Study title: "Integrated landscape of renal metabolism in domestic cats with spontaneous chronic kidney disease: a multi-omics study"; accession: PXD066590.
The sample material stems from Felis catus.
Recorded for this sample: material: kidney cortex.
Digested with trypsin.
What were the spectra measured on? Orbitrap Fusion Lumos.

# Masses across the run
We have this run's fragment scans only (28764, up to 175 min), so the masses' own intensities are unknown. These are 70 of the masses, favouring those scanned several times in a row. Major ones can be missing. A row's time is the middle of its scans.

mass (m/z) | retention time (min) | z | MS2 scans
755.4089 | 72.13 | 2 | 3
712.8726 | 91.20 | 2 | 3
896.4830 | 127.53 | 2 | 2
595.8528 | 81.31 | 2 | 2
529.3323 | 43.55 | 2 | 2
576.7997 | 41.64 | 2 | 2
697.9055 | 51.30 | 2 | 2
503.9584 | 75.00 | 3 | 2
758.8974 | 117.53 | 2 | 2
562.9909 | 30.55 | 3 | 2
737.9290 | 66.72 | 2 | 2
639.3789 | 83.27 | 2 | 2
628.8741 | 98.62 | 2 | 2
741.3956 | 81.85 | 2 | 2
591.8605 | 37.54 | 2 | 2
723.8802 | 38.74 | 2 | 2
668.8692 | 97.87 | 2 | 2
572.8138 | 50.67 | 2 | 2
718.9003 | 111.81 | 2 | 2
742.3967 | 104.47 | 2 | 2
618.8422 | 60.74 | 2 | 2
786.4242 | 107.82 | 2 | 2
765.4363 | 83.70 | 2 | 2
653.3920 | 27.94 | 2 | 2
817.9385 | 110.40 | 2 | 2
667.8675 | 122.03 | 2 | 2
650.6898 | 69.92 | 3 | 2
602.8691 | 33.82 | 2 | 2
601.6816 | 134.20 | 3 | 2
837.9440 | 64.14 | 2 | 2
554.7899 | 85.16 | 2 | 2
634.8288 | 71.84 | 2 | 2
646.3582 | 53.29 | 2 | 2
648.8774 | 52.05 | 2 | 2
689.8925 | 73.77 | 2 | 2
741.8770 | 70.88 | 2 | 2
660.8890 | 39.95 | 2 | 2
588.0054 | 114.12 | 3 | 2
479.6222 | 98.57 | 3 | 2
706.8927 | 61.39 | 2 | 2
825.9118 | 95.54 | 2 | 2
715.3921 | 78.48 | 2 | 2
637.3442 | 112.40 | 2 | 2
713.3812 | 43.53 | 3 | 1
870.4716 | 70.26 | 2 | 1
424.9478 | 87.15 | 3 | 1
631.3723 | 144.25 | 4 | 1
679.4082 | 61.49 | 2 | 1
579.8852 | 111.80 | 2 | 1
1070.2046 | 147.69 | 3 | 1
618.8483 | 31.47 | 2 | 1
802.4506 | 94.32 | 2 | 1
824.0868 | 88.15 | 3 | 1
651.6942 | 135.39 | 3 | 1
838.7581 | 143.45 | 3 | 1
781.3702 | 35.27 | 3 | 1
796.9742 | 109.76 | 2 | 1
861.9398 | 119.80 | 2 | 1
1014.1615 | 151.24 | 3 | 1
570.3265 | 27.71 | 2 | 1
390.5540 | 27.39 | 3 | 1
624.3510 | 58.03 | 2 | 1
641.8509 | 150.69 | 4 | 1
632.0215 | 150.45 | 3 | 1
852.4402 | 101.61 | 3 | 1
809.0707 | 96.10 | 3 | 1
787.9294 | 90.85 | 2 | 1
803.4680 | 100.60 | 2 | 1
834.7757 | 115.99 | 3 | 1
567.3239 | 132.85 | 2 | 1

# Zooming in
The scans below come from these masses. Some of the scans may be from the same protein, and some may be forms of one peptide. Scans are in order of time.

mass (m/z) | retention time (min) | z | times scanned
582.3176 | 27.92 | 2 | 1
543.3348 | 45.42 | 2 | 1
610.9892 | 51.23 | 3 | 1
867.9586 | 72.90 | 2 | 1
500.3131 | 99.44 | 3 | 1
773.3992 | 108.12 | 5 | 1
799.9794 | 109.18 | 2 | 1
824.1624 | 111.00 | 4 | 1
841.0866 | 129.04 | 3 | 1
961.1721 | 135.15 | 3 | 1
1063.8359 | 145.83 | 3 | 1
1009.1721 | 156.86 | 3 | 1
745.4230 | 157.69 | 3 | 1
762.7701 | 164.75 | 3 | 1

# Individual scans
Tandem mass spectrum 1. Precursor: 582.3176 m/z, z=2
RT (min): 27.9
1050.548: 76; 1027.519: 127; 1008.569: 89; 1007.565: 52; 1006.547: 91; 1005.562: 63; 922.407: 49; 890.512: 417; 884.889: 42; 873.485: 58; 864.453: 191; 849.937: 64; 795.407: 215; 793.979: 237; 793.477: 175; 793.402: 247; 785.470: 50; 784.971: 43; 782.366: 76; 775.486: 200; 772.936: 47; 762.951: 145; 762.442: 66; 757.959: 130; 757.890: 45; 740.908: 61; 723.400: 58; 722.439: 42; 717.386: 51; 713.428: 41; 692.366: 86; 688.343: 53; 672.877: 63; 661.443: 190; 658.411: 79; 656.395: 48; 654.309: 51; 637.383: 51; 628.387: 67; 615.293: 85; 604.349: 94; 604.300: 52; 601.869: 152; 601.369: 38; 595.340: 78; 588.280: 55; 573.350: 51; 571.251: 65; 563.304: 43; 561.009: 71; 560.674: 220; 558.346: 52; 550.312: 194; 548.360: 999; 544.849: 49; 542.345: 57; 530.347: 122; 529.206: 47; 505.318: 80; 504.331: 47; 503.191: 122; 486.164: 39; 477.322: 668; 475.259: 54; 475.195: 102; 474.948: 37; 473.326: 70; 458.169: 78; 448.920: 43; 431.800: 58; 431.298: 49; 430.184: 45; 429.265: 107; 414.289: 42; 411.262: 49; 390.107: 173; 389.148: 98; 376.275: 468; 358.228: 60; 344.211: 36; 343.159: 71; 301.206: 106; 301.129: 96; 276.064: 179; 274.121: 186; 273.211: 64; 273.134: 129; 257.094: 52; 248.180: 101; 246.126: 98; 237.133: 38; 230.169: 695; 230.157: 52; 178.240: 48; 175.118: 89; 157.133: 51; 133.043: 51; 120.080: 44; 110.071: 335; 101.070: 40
Likeliest peptide: IC[Carbamidomethyl]DNLATK[TMT6plex]
Confidence: 99%
Fragment assignments: y1 at 376.275; y2 at 477.322; y3 at 548.360; y4 at 661.443; y5 at 775.486; y6 at 890.512; y7 at 1050.548; b2 at 274.121; b3 at 389.148; b4 at 503.191; y3-H2O at 530.347; y6-NH3 at 873.485; b4-NH3 at 486.164; a2 at 246.126; a4 at 475.195; int DNL at 343.159; int C[Carbamidomethyl]DN at 390.107; imm. C(cam) at 133.043; tag ion at 230.169

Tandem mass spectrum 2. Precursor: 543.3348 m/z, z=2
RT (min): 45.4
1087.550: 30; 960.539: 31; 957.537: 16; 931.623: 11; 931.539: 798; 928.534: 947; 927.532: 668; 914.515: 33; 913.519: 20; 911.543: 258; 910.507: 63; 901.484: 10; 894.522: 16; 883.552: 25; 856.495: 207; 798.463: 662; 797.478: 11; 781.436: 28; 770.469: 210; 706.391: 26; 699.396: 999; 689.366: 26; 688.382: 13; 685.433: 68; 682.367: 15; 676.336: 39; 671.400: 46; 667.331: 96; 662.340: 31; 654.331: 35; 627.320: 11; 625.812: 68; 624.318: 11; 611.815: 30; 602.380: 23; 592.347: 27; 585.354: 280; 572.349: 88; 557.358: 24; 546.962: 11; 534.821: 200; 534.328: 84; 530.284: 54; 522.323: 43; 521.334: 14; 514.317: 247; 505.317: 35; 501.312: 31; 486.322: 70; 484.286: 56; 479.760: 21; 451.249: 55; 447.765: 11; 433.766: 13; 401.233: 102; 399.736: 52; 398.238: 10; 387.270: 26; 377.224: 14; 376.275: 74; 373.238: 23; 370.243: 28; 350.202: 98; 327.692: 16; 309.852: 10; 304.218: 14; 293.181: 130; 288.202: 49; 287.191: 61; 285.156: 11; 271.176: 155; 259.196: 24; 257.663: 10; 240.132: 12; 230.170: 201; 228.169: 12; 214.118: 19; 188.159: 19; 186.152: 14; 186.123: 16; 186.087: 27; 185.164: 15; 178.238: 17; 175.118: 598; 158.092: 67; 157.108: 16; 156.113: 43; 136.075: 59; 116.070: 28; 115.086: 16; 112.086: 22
Likeliest peptide: [TMT6plex]-GNLANVIR
Confidence: 99%
Fragment assignments: y1 at 175.118; y2 at 288.202; y3 at 387.270; y4 at 501.312; y5 at 572.349; y6 at 685.433; b1 at 287.191; b2 at 401.233; b3 at 514.317; b4 at 585.354; b5 at 699.396; b6 at 798.463; b7 at 911.543; y1-H2O at 157.108; y1-NH3 at 158.092; y2-NH3 at 271.176; y3-NH3 at 370.243; y4-NH3 at 484.286; b5-NH3 at 682.367; b6-NH3 at 781.436; b7-NH3 at 894.522; a1 at 259.196; a2 at 373.238; a3 at 486.322; a4 at 557.358; a5 at 671.400; a6 at 770.469; a7 at 883.552; precursor-H2O++ at 534.328; precursor-NH3++ at 534.821; int AN at 186.087; int NV-CO at 186.123; int NV at 214.118; int ANV at 285.156; int LANV at 398.238; imm. R-NH3 at 112.086; tag ion at 230.170

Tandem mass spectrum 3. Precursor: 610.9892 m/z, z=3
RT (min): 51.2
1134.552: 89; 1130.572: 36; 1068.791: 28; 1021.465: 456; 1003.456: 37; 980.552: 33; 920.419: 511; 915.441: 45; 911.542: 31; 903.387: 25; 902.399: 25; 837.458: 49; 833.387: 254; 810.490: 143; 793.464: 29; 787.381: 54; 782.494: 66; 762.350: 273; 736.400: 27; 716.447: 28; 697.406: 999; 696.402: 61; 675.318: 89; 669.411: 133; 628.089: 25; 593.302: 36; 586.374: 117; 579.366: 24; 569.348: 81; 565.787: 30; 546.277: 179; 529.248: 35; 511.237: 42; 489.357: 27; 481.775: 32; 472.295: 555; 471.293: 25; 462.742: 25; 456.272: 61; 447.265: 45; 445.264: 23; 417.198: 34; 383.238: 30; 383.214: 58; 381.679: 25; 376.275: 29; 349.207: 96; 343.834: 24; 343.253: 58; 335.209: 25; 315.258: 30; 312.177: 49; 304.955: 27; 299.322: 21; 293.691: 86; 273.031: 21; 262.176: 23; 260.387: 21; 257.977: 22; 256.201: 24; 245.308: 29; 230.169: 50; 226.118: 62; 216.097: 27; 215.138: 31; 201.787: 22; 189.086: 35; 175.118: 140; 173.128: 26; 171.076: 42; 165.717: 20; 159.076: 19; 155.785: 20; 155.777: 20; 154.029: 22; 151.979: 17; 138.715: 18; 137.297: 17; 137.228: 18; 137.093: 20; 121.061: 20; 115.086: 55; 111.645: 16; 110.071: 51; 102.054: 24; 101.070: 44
Likeliest peptide: [TMT6plex]-LEPQITSASEYAHR
Confidence: 99%
Fragment assignments: y1 at 175.118; y2 at 312.177; y3 at 383.214; y4 at 546.277; y5 at 675.318; y6 at 762.350; y6++ at 381.679; y7 at 833.387; y7++ at 417.198; y8 at 920.419; y9 at 1021.465; y9++ at 511.237; y10 at 1134.552; b1 at 343.253; b2 at 472.295; b3 at 569.348; b4 at 697.406; b5 at 810.490; b6 at 911.542; y4-NH3 at 529.248; y8-NH3 at 903.387; y9-H2O at 1003.456; b5-NH3 at 793.464; b7-H2O at 980.552; a1 at 315.258; a4 at 669.411; a5 at 782.494; int SA at 159.076; int TS-H2O at 171.076; int TS at 189.086; int IT at 215.138; int PQ at 226.118; imm. Q at 101.070; imm. E at 102.054; imm. H at 110.071; tag ion at 230.169

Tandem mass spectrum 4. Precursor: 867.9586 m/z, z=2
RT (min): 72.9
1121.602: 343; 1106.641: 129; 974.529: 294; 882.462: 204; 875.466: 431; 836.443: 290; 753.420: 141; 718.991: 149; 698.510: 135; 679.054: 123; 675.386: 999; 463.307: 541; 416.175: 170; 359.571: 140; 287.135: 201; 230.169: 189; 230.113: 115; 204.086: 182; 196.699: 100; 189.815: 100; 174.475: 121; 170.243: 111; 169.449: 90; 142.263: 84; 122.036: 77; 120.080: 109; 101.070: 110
Likeliest peptide: unidentified

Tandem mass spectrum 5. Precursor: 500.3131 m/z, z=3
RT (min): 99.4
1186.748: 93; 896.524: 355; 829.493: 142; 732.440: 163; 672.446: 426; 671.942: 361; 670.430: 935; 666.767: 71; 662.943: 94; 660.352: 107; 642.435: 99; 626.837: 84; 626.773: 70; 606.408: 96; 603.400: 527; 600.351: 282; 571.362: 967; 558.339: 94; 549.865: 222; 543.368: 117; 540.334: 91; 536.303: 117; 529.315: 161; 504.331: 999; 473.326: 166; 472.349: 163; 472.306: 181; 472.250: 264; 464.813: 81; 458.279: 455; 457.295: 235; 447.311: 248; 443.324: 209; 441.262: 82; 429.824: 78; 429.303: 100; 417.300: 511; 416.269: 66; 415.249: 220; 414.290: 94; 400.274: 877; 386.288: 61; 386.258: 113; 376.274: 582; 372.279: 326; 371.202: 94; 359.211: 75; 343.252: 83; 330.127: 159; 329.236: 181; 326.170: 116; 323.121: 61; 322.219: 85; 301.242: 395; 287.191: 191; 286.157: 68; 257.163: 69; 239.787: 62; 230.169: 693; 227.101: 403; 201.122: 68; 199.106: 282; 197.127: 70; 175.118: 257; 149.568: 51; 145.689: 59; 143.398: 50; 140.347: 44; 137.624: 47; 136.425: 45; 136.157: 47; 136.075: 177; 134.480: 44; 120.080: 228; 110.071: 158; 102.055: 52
Likeliest peptide: [TMT6plex]-EVLVPEVGAK[TMT6plex]
Confidence: 99%
Fragment assignments: y1 at 376.274; y2 at 447.311; y3 at 504.331; y4 at 603.400; y5 at 732.440; y6 at 829.493; y6++ at 415.249; b1 at 359.211; b2 at 458.279; b3 at 571.362; b4 at 670.430; b6 at 896.524; y2-H2O at 429.303; a3 at 543.368; a4 at 642.435; int VPE at 326.170; imm. E at 102.055; tag ion at 230.169

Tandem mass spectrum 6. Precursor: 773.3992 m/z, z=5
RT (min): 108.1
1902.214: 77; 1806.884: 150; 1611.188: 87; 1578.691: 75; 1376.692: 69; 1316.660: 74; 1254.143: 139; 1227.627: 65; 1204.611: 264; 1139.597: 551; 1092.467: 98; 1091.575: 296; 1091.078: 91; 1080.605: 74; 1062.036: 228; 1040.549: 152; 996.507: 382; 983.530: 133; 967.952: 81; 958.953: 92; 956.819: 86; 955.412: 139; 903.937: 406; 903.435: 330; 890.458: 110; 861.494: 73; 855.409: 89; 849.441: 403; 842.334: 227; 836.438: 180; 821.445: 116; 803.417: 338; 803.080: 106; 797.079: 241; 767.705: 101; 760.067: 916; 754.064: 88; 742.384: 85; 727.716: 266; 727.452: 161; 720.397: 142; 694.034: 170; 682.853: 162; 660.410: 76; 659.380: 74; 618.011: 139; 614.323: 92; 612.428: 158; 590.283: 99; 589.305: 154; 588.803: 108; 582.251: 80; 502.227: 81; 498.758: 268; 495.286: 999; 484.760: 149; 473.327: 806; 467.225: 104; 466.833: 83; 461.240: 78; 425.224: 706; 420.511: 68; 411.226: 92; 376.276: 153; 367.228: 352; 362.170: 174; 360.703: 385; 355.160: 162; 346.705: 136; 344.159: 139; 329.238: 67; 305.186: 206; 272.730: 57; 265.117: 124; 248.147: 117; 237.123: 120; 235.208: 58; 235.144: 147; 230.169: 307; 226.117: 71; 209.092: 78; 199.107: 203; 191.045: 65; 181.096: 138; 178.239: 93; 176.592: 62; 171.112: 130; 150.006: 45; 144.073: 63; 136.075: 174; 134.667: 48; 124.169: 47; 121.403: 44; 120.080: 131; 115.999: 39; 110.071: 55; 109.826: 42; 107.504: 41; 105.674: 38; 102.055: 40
Likeliest peptide: [TMT6plex]-HQPQEFPTYVEPTNDEIC[Carbamidomethyl]EAFRK[TMT6plex]DPK[TMT6plex]
Confidence: 99%
Fragment assignments: y1 at 376.276; y2 at 473.327; y7++ at 660.410; y10++ at 861.494; y12++ at 983.530; y13++ at 1040.549; y13+++ at 694.034; y14++ at 1091.078; y14+++ at 727.716; y15++ at 1139.597; y15+++ at 760.067; y16+++ at 803.080; y18+++ at 890.458; b1 at 367.228; b2 at 495.286; b2++ at 248.147; b4 at 720.397; b4++ at 360.703; b5 at 849.441; b5++ at 425.224; b6 at 996.507; b6++ at 498.758; y19-H2O++ at 1376.692; b8-H2O++ at 588.803; a5 at 821.445; int PT-CO at 171.112; int PT-H2O at 181.096; int PT at 199.107; int QP at 226.117; int TY-CO at 237.123; int TY at 265.117; int PTY-H2O at 344.159; int PQE at 355.160; int PTY at 362.170; int PTYV at 461.240; int PQEF at 502.227; int PTYVE at 590.283; imm. E at 102.055; imm. H at 110.071; imm. F at 120.080; imm. Y at 136.075; tag ion at 230.169; b8-H2O++ isotope at 589.305

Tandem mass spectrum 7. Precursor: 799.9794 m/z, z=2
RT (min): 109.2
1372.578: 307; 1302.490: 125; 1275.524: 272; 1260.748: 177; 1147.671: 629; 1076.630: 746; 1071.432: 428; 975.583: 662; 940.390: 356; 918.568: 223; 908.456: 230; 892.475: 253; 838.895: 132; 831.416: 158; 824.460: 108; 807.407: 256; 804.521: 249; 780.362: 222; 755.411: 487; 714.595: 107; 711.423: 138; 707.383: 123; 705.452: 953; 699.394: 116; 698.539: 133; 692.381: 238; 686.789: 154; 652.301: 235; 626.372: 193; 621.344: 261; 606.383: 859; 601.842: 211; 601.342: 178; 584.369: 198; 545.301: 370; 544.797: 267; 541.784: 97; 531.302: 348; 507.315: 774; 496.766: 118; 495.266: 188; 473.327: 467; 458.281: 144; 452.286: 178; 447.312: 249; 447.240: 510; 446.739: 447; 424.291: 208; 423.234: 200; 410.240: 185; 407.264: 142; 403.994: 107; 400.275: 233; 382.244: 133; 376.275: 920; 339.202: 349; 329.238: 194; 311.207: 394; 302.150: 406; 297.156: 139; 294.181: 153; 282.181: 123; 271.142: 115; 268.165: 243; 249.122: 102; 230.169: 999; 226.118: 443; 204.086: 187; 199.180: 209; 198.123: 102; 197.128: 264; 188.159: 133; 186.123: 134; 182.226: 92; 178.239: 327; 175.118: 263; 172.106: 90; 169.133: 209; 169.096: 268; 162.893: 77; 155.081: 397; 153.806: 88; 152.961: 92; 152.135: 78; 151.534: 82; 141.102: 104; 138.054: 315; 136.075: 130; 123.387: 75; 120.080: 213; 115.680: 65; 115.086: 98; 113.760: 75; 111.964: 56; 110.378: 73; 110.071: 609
Likeliest peptide: LGPALATGNVVVMK[TMT6plex]
Confidence: 99%
Fragment assignments: y1 at 376.275; y2 at 507.315; y3 at 606.383; y4 at 705.452; y5 at 804.521; y6 at 918.568; y7 at 975.583; y8 at 1076.630; y9 at 1147.671; y10 at 1260.748; b3 at 268.165; b4 at 339.202; b5 at 452.286; a4 at 311.207; a5 at 424.291; int GPA at 226.118; int GNV at 271.142; int PAL at 282.181; tag ion at 230.169

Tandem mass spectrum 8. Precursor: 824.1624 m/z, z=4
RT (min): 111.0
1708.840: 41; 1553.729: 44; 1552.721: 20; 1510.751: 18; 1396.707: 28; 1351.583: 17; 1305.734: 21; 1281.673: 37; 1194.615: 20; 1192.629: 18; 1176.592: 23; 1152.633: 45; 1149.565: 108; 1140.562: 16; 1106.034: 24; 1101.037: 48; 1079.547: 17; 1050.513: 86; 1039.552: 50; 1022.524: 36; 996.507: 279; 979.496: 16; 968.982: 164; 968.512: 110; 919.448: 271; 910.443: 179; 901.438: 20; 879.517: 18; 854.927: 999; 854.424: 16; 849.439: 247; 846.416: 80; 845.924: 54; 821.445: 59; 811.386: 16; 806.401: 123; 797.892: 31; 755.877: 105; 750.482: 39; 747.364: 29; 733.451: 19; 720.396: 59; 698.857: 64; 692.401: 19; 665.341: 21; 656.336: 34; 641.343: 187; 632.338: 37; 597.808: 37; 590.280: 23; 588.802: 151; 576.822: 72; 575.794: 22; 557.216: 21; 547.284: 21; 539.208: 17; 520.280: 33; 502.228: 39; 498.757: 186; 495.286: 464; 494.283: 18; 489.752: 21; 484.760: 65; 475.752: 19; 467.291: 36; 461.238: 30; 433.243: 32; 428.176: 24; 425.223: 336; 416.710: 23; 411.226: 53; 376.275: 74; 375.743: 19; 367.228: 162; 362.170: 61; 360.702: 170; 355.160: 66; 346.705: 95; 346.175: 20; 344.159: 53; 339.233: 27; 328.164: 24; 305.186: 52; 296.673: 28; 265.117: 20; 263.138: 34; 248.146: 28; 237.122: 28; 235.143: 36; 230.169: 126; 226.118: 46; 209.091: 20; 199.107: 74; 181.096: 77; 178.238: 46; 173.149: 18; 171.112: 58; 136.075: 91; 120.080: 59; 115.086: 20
Relative to scan 6, this peptide measures about 569.34 Da lighter. Shared peaks include that scan's b2++, b4, b4++, b5, b5++, b6, b6++ and y1. Moved by the same mass, divided by the ion's charge: scan 6's y7++ to 375.743 (y4++ here), y10++ to 576.822 (y7++ here), y12++ to 698.857 (y9++ here), y13++ to 755.877 (y10++ here), y14++ to 806.401 (y11++ here).
Likeliest peptide: [TMT6plex]-HQPQEFPTYVEPTNDEIC[Carbamidomethyl]EAFRK[TMT6plex]
Confidence: 99%
Fragment assignments: y1 at 376.275; y4 at 750.482; y4++ at 375.743; y5 at 879.517; y6 at 1039.552; y6++ at 520.280; y7 at 1152.633; y7++ at 576.822; y8 at 1281.673; y8++ at 641.343; y9 at 1396.707; y9++ at 698.857; y10 at 1510.751; y10++ at 755.877; y11++ at 806.401; y12 at 1708.840; y12++ at 854.927; y13++ at 919.448; y14++ at 968.982; y15++ at 1050.513; y16++ at 1101.037; y17++ at 1149.565; y20+++ at 901.438; b1 at 367.228; b2 at 495.286; b2++ at 248.146; b3++ at 296.673; b4 at 720.396; b4++ at 360.702; b5 at 849.439; b5++ at 425.223; b6 at 996.507; b6++ at 498.757; b7++ at 547.284; b8 at 1194.615; b8++ at 597.808; y4-NH3 at 733.451; y6-NH3 at 1022.524; y8-H2O++ at 632.338; y10-NH3++ at 747.364; y11-NH3++ at 797.892; y12-H2O++ at 845.924; y12-NH3++ at 846.416; y13-H2O++ at 910.443; y17-H2O++ at 1140.562; b5-NH3++ at 416.710; b6-H2O++ at 489.752; b8-H2O at 1176.592; b8-H2O++ at 588.802; a1 at 339.233; a2 at 467.291; a4 at 692.401; a5 at 821.445; a6 at 968.512; int PT-CO at 171.112; int PT-H2O at 181.096; int PT at 199.107; int QP at 226.118; int YV-CO at 235.143; int TY-CO at 237.122; int YV at 263.138; int TY at 265.117; int FPT-H2O at 328.164; int PTY-H2O at 344.159; int FPT at 346.175; int PQE at 355.160; int PTY at 362.170; int PTND at 428.176; int PTYV at 461.238; int PQEF at 502.228; int PTNDE at 557.216; int PTYVE at 590.280; imm. F at 120.080; imm. Y at 136.075; tag ion at 230.169

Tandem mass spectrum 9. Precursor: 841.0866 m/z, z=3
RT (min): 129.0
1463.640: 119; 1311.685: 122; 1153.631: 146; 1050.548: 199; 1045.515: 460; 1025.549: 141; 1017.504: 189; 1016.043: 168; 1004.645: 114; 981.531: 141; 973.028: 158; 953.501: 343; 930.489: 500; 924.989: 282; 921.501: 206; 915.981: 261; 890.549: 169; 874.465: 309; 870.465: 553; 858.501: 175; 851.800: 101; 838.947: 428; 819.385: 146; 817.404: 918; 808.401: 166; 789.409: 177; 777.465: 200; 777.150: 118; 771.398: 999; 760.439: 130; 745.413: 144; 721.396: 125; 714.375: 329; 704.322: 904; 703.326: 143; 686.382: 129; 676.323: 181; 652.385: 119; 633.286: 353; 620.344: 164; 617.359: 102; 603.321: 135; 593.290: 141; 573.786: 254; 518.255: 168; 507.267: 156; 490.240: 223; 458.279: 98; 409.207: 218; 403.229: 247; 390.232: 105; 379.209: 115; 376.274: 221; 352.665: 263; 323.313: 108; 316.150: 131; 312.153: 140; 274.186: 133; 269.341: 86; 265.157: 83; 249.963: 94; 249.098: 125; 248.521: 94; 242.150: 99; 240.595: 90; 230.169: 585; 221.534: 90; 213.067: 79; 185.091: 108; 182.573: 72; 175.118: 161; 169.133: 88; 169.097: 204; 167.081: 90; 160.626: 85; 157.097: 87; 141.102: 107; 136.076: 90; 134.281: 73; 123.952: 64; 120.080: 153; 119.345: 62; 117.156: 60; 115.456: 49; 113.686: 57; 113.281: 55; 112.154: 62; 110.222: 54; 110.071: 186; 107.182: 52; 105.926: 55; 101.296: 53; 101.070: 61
Likeliest peptide: [TMT6plex]-GGC[Carbamidomethyl]EAILDTGTSLM[Oxidation]VGPVDEVR
Confidence: 99%
Fragment assignments: y1 at 175.118; y2 at 274.186; y3 at 403.229; y4 at 518.255; y6 at 714.375; y7 at 771.398; y8 at 870.465; y9 at 1017.504; b4 at 633.286; b5 at 704.322; b6 at 817.404; b7 at 930.489; b8 at 1045.515; y9-CH4SO at 953.501; y13-CH4SO at 1311.685; a5 at 676.323; a6 at 789.409; int PVD at 312.153; tag ion at 230.169

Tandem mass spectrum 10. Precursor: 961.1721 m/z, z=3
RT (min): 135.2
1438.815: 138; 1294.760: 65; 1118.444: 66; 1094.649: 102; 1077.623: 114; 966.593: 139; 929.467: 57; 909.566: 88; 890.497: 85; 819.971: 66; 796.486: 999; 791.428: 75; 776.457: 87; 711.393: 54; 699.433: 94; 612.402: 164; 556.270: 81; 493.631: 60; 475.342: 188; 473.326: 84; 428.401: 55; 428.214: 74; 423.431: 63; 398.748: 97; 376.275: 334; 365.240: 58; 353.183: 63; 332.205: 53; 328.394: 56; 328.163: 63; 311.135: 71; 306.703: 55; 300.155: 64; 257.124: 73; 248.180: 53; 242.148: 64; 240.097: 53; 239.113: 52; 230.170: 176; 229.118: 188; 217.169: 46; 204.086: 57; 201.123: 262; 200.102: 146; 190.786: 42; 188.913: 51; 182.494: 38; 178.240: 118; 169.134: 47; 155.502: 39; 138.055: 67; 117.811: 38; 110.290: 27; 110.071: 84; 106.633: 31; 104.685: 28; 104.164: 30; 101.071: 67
Likeliest peptide: DIAQQLQNTC[Carbamidomethyl]ASLGSSIQGLPSHVK[TMT6plex]
Confidence: 99%
Fragment assignments: y1 at 376.275; y2 at 475.342; y3 at 612.402; y3++ at 306.703; y4 at 699.433; y5 at 796.486; y5++ at 398.748; y6 at 909.566; y7 at 966.593; y8 at 1094.649; y10 at 1294.760; y12 at 1438.815; y13++ at 776.457; y14++ at 819.971; b2 at 229.118; b3 at 300.155; b4 at 428.214; b5 at 556.270; y8-NH3 at 1077.623; y12-NH3++ at 711.393; a2 at 201.123; int AQ at 200.102; int QL at 242.148; int QQ at 257.124; int AQQ at 328.163; imm. Q at 101.071; imm. H at 110.071; tag ion at 230.170

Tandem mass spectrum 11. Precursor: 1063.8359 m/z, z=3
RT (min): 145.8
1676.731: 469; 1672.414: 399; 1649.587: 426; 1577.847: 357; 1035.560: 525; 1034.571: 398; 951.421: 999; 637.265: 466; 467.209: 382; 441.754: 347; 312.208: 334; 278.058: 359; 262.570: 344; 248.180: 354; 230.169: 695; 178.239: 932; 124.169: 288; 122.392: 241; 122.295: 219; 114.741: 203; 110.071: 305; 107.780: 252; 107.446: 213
Likeliest peptide: [TMT6plex]-C[Carbamidomethyl]C[Carbamidomethyl]SINSPPLYC[Carbamidomethyl]DSEIEAEMK[TMT6plex]NTL
Confidence: 60%
Fragment assignments: y7 at 1035.560; b3 at 637.265; b6 at 951.421; tag ion at 230.169

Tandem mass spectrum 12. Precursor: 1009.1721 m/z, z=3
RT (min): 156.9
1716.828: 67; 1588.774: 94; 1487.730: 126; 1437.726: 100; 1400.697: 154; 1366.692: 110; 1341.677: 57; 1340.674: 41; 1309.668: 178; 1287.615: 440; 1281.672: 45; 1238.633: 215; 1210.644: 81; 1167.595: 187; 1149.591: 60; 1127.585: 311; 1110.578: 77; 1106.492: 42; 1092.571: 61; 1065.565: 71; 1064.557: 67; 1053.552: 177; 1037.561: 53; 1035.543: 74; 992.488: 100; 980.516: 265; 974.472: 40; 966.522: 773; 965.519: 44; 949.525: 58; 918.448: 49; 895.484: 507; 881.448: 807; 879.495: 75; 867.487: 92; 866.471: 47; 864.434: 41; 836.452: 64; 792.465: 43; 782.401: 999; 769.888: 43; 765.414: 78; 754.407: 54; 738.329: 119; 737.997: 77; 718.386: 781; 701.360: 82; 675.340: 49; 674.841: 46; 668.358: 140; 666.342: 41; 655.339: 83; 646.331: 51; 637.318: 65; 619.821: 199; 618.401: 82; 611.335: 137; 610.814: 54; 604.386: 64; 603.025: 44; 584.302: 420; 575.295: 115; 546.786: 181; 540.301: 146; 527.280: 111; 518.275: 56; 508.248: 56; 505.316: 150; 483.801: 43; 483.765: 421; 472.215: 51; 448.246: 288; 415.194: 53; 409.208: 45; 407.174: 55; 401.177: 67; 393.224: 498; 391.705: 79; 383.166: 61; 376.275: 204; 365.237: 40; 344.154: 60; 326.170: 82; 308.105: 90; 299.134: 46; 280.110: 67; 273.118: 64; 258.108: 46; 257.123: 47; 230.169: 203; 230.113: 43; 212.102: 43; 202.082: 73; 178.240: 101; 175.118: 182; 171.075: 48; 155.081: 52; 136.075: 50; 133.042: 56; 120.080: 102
Likeliest peptide: [TMT6plex]-YFAGNLASGGAAGATSLC[Carbamidomethyl]FVYPLDFAR
Confidence: 99%
Fragment assignments: y1 at 175.118; y3 at 393.224; y4 at 508.248; y6 at 718.386; y7 at 881.448; y8 at 980.516; y9 at 1127.585; y10 at 1287.615; y11 at 1400.697; y12 at 1487.730; y13 at 1588.774; y15 at 1716.828; b2 at 540.301; b3 at 611.335; b4 at 668.358; b5 at 782.401; b6 at 895.484; b7 at 966.522; b8 at 1053.552; b9 at 1110.578; b10 at 1167.595; b11 at 1238.633; b12 at 1309.668; b13 at 1366.692; b14 at 1437.726; y6-NH3 at 701.360; b8-H2O at 1035.543; b9-H2O at 1092.571; b10-H2O at 1149.591; a1 at 365.237; a5 at 754.407; a6 at 867.487; a11 at 1210.644; a12 at 1281.672; int SGG at 202.082; int GAT-H2O at 212.102; int GAT at 230.113; int GGAA at 257.123; int ASGG at 273.118; int C[Carbamidomethyl]F-CO at 280.110; int C[Carbamidomethyl]F at 308.105; int PLD at 326.170; int C[Carbamidomethyl]FV at 407.174; imm. F at 120.080; imm. C(cam) at 133.042; imm. Y at 136.075; tag ion at 230.169

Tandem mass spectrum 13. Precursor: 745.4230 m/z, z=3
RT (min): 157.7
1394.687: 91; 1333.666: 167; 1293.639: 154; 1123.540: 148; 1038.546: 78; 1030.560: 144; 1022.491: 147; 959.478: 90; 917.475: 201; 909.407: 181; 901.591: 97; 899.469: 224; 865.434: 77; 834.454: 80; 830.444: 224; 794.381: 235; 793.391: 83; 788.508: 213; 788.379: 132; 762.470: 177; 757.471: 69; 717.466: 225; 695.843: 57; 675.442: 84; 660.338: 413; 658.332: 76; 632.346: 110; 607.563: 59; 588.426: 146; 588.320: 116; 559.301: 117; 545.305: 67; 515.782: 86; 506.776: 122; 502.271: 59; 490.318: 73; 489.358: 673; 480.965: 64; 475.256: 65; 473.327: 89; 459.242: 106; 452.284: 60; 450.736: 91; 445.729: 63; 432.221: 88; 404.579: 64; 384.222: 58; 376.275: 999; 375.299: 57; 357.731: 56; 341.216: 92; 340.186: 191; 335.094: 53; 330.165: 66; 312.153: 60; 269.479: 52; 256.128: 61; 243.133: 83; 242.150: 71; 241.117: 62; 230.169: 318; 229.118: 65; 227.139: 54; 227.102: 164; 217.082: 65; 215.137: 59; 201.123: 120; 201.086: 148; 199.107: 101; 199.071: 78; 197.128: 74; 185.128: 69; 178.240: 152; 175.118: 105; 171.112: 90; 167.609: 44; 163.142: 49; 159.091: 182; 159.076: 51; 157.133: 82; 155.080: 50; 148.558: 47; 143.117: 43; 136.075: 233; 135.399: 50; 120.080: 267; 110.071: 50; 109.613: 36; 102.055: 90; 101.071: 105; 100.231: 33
Likeliest peptide: [TMT6plex]-QTELESLSSELAEVLK[TMT6plex]
Confidence: 99%
Fragment assignments: y1 at 376.275; y2 at 489.358; y3 at 588.426; y4 at 717.466; y5 at 788.508; y6 at 901.591; b3 at 588.320; b5 at 830.444; b6 at 917.475; b7 at 1030.560; b10 at 1333.666; b6-H2O at 899.469; int LES-H2O at 312.153; int LES at 330.165; imm. Q at 101.071; imm. E at 102.055; tag ion at 230.169

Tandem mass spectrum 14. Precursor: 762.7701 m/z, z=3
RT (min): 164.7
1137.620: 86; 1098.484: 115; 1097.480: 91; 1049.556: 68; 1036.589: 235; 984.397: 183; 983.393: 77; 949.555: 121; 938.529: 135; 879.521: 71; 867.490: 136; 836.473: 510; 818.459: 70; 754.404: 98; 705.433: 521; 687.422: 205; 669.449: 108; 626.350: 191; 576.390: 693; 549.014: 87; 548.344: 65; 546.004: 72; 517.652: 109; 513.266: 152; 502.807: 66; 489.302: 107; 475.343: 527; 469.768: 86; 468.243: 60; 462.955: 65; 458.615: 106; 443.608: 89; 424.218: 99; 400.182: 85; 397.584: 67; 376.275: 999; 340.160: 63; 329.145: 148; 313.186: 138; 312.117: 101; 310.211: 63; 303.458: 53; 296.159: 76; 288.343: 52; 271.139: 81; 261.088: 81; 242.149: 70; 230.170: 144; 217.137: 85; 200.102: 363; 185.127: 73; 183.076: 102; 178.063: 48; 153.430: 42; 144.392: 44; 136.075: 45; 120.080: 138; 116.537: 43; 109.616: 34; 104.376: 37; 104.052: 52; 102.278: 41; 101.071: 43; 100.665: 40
Likeliest peptide: AQEALLQLAQALSLMETVK[TMT6plex]
Confidence: 99%
Fragment assignments: y1 at 376.275; y2 at 475.343; y3 at 576.390; y4 at 705.433; y5 at 836.473; y6 at 949.555; y7 at 1036.589; b2 at 200.102; b3 at 329.145; b4 at 400.182; b5 at 513.266; b6 at 626.350; b7 at 754.404; b8 at 867.490; b9 at 938.529; b11 at 1137.620; y4-H2O at 687.422; y5-H2O at 818.459; b2-NH3 at 183.076; b3-NH3 at 312.117; b10-NH3 at 1049.556; int AL at 185.127; int LQ at 242.149; int ME at 261.088; int AQA at 271.139; int QLA at 313.186; imm. Q at 101.071; imm. M at 104.052; tag ion at 230.170

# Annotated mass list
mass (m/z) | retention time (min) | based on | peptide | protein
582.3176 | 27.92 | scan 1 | IC[Carbamidomethyl]DNLATK[TMT6plex] | Vitamin D-binding protein (A0ABI7XRM3)
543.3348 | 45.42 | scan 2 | [TMT6plex]-GNLANVIR | SLC25A4
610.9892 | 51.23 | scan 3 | [TMT6plex]-LEPQITSASEYAHR | PLIN3
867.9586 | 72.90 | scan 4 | no label | -
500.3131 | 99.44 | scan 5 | [TMT6plex]-EVLVPEVGAK[TMT6plex] | MOGS
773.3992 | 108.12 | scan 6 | [TMT6plex]-HQPQEFPTYVEPTNDEIC[Carbamidomethyl]EAFRK[TMT6plex]DPK[TMT6plex] | Vitamin D-binding protein (A0ABI7XRM3)
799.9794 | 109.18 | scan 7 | LGPALATGNVVVMK[TMT6plex] | ALDH2
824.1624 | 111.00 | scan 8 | [TMT6plex]-HQPQEFPTYVEPTNDEIC[Carbamidomethyl]EAFRK[TMT6plex] | Vitamin D-binding protein (A0ABI7XRM3)
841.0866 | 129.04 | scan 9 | [TMT6plex]-GGC[Carbamidomethyl]EAILDTGTSLM[Oxidation]VGPVDEVR | Cathepsin D (A0ABI7W5T3)
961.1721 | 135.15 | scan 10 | DIAQQLQNTC[Carbamidomethyl]ASLGSSIQGLPSHVK[TMT6plex] | PLIN3
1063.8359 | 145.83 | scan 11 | [TMT6plex]-C[Carbamidomethyl]C[Carbamidomethyl]SINSPPLYC[Carbamidomethyl]DSEIEAEMK[TMT6plex]NTL (uncertain) | Vitamin D-binding protein (A0ABI7XRM3), if the peptide is right
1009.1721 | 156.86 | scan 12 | [TMT6plex]-YFAGNLASGGAAGATSLC[Carbamidomethyl]FVYPLDFAR | SLC25A4
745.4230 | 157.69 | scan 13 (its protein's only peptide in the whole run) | [TMT6plex]-QTELESLSSELAEVLK[TMT6plex] | GOLGA4 (rests on one peptide)
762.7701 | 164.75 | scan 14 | AQEALLQLAQALSLMETVK[TMT6plex] | PLIN3

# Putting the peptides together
- Scans 1, 6 and 8: 3 peptides of Vitamin D-binding protein (GC, A0ABI7XRM3). These scans cover residues 128-153 and 285-292 of its 474 residues. Scan 11 may belong here too.
- Scans 2 and 12: 2 peptides of ADP/ATP translocase (SLC25A4, A0ABI7VVB8). These scans cover residues 73-80 and 112-138 of its 305 residues.
- Scans 3, 10 and 14: 3 peptides of Perilipin (PLIN3, A0ABI8AS21). These scans cover residues 91-104, 275-293 and 342-366 of its 444 residues.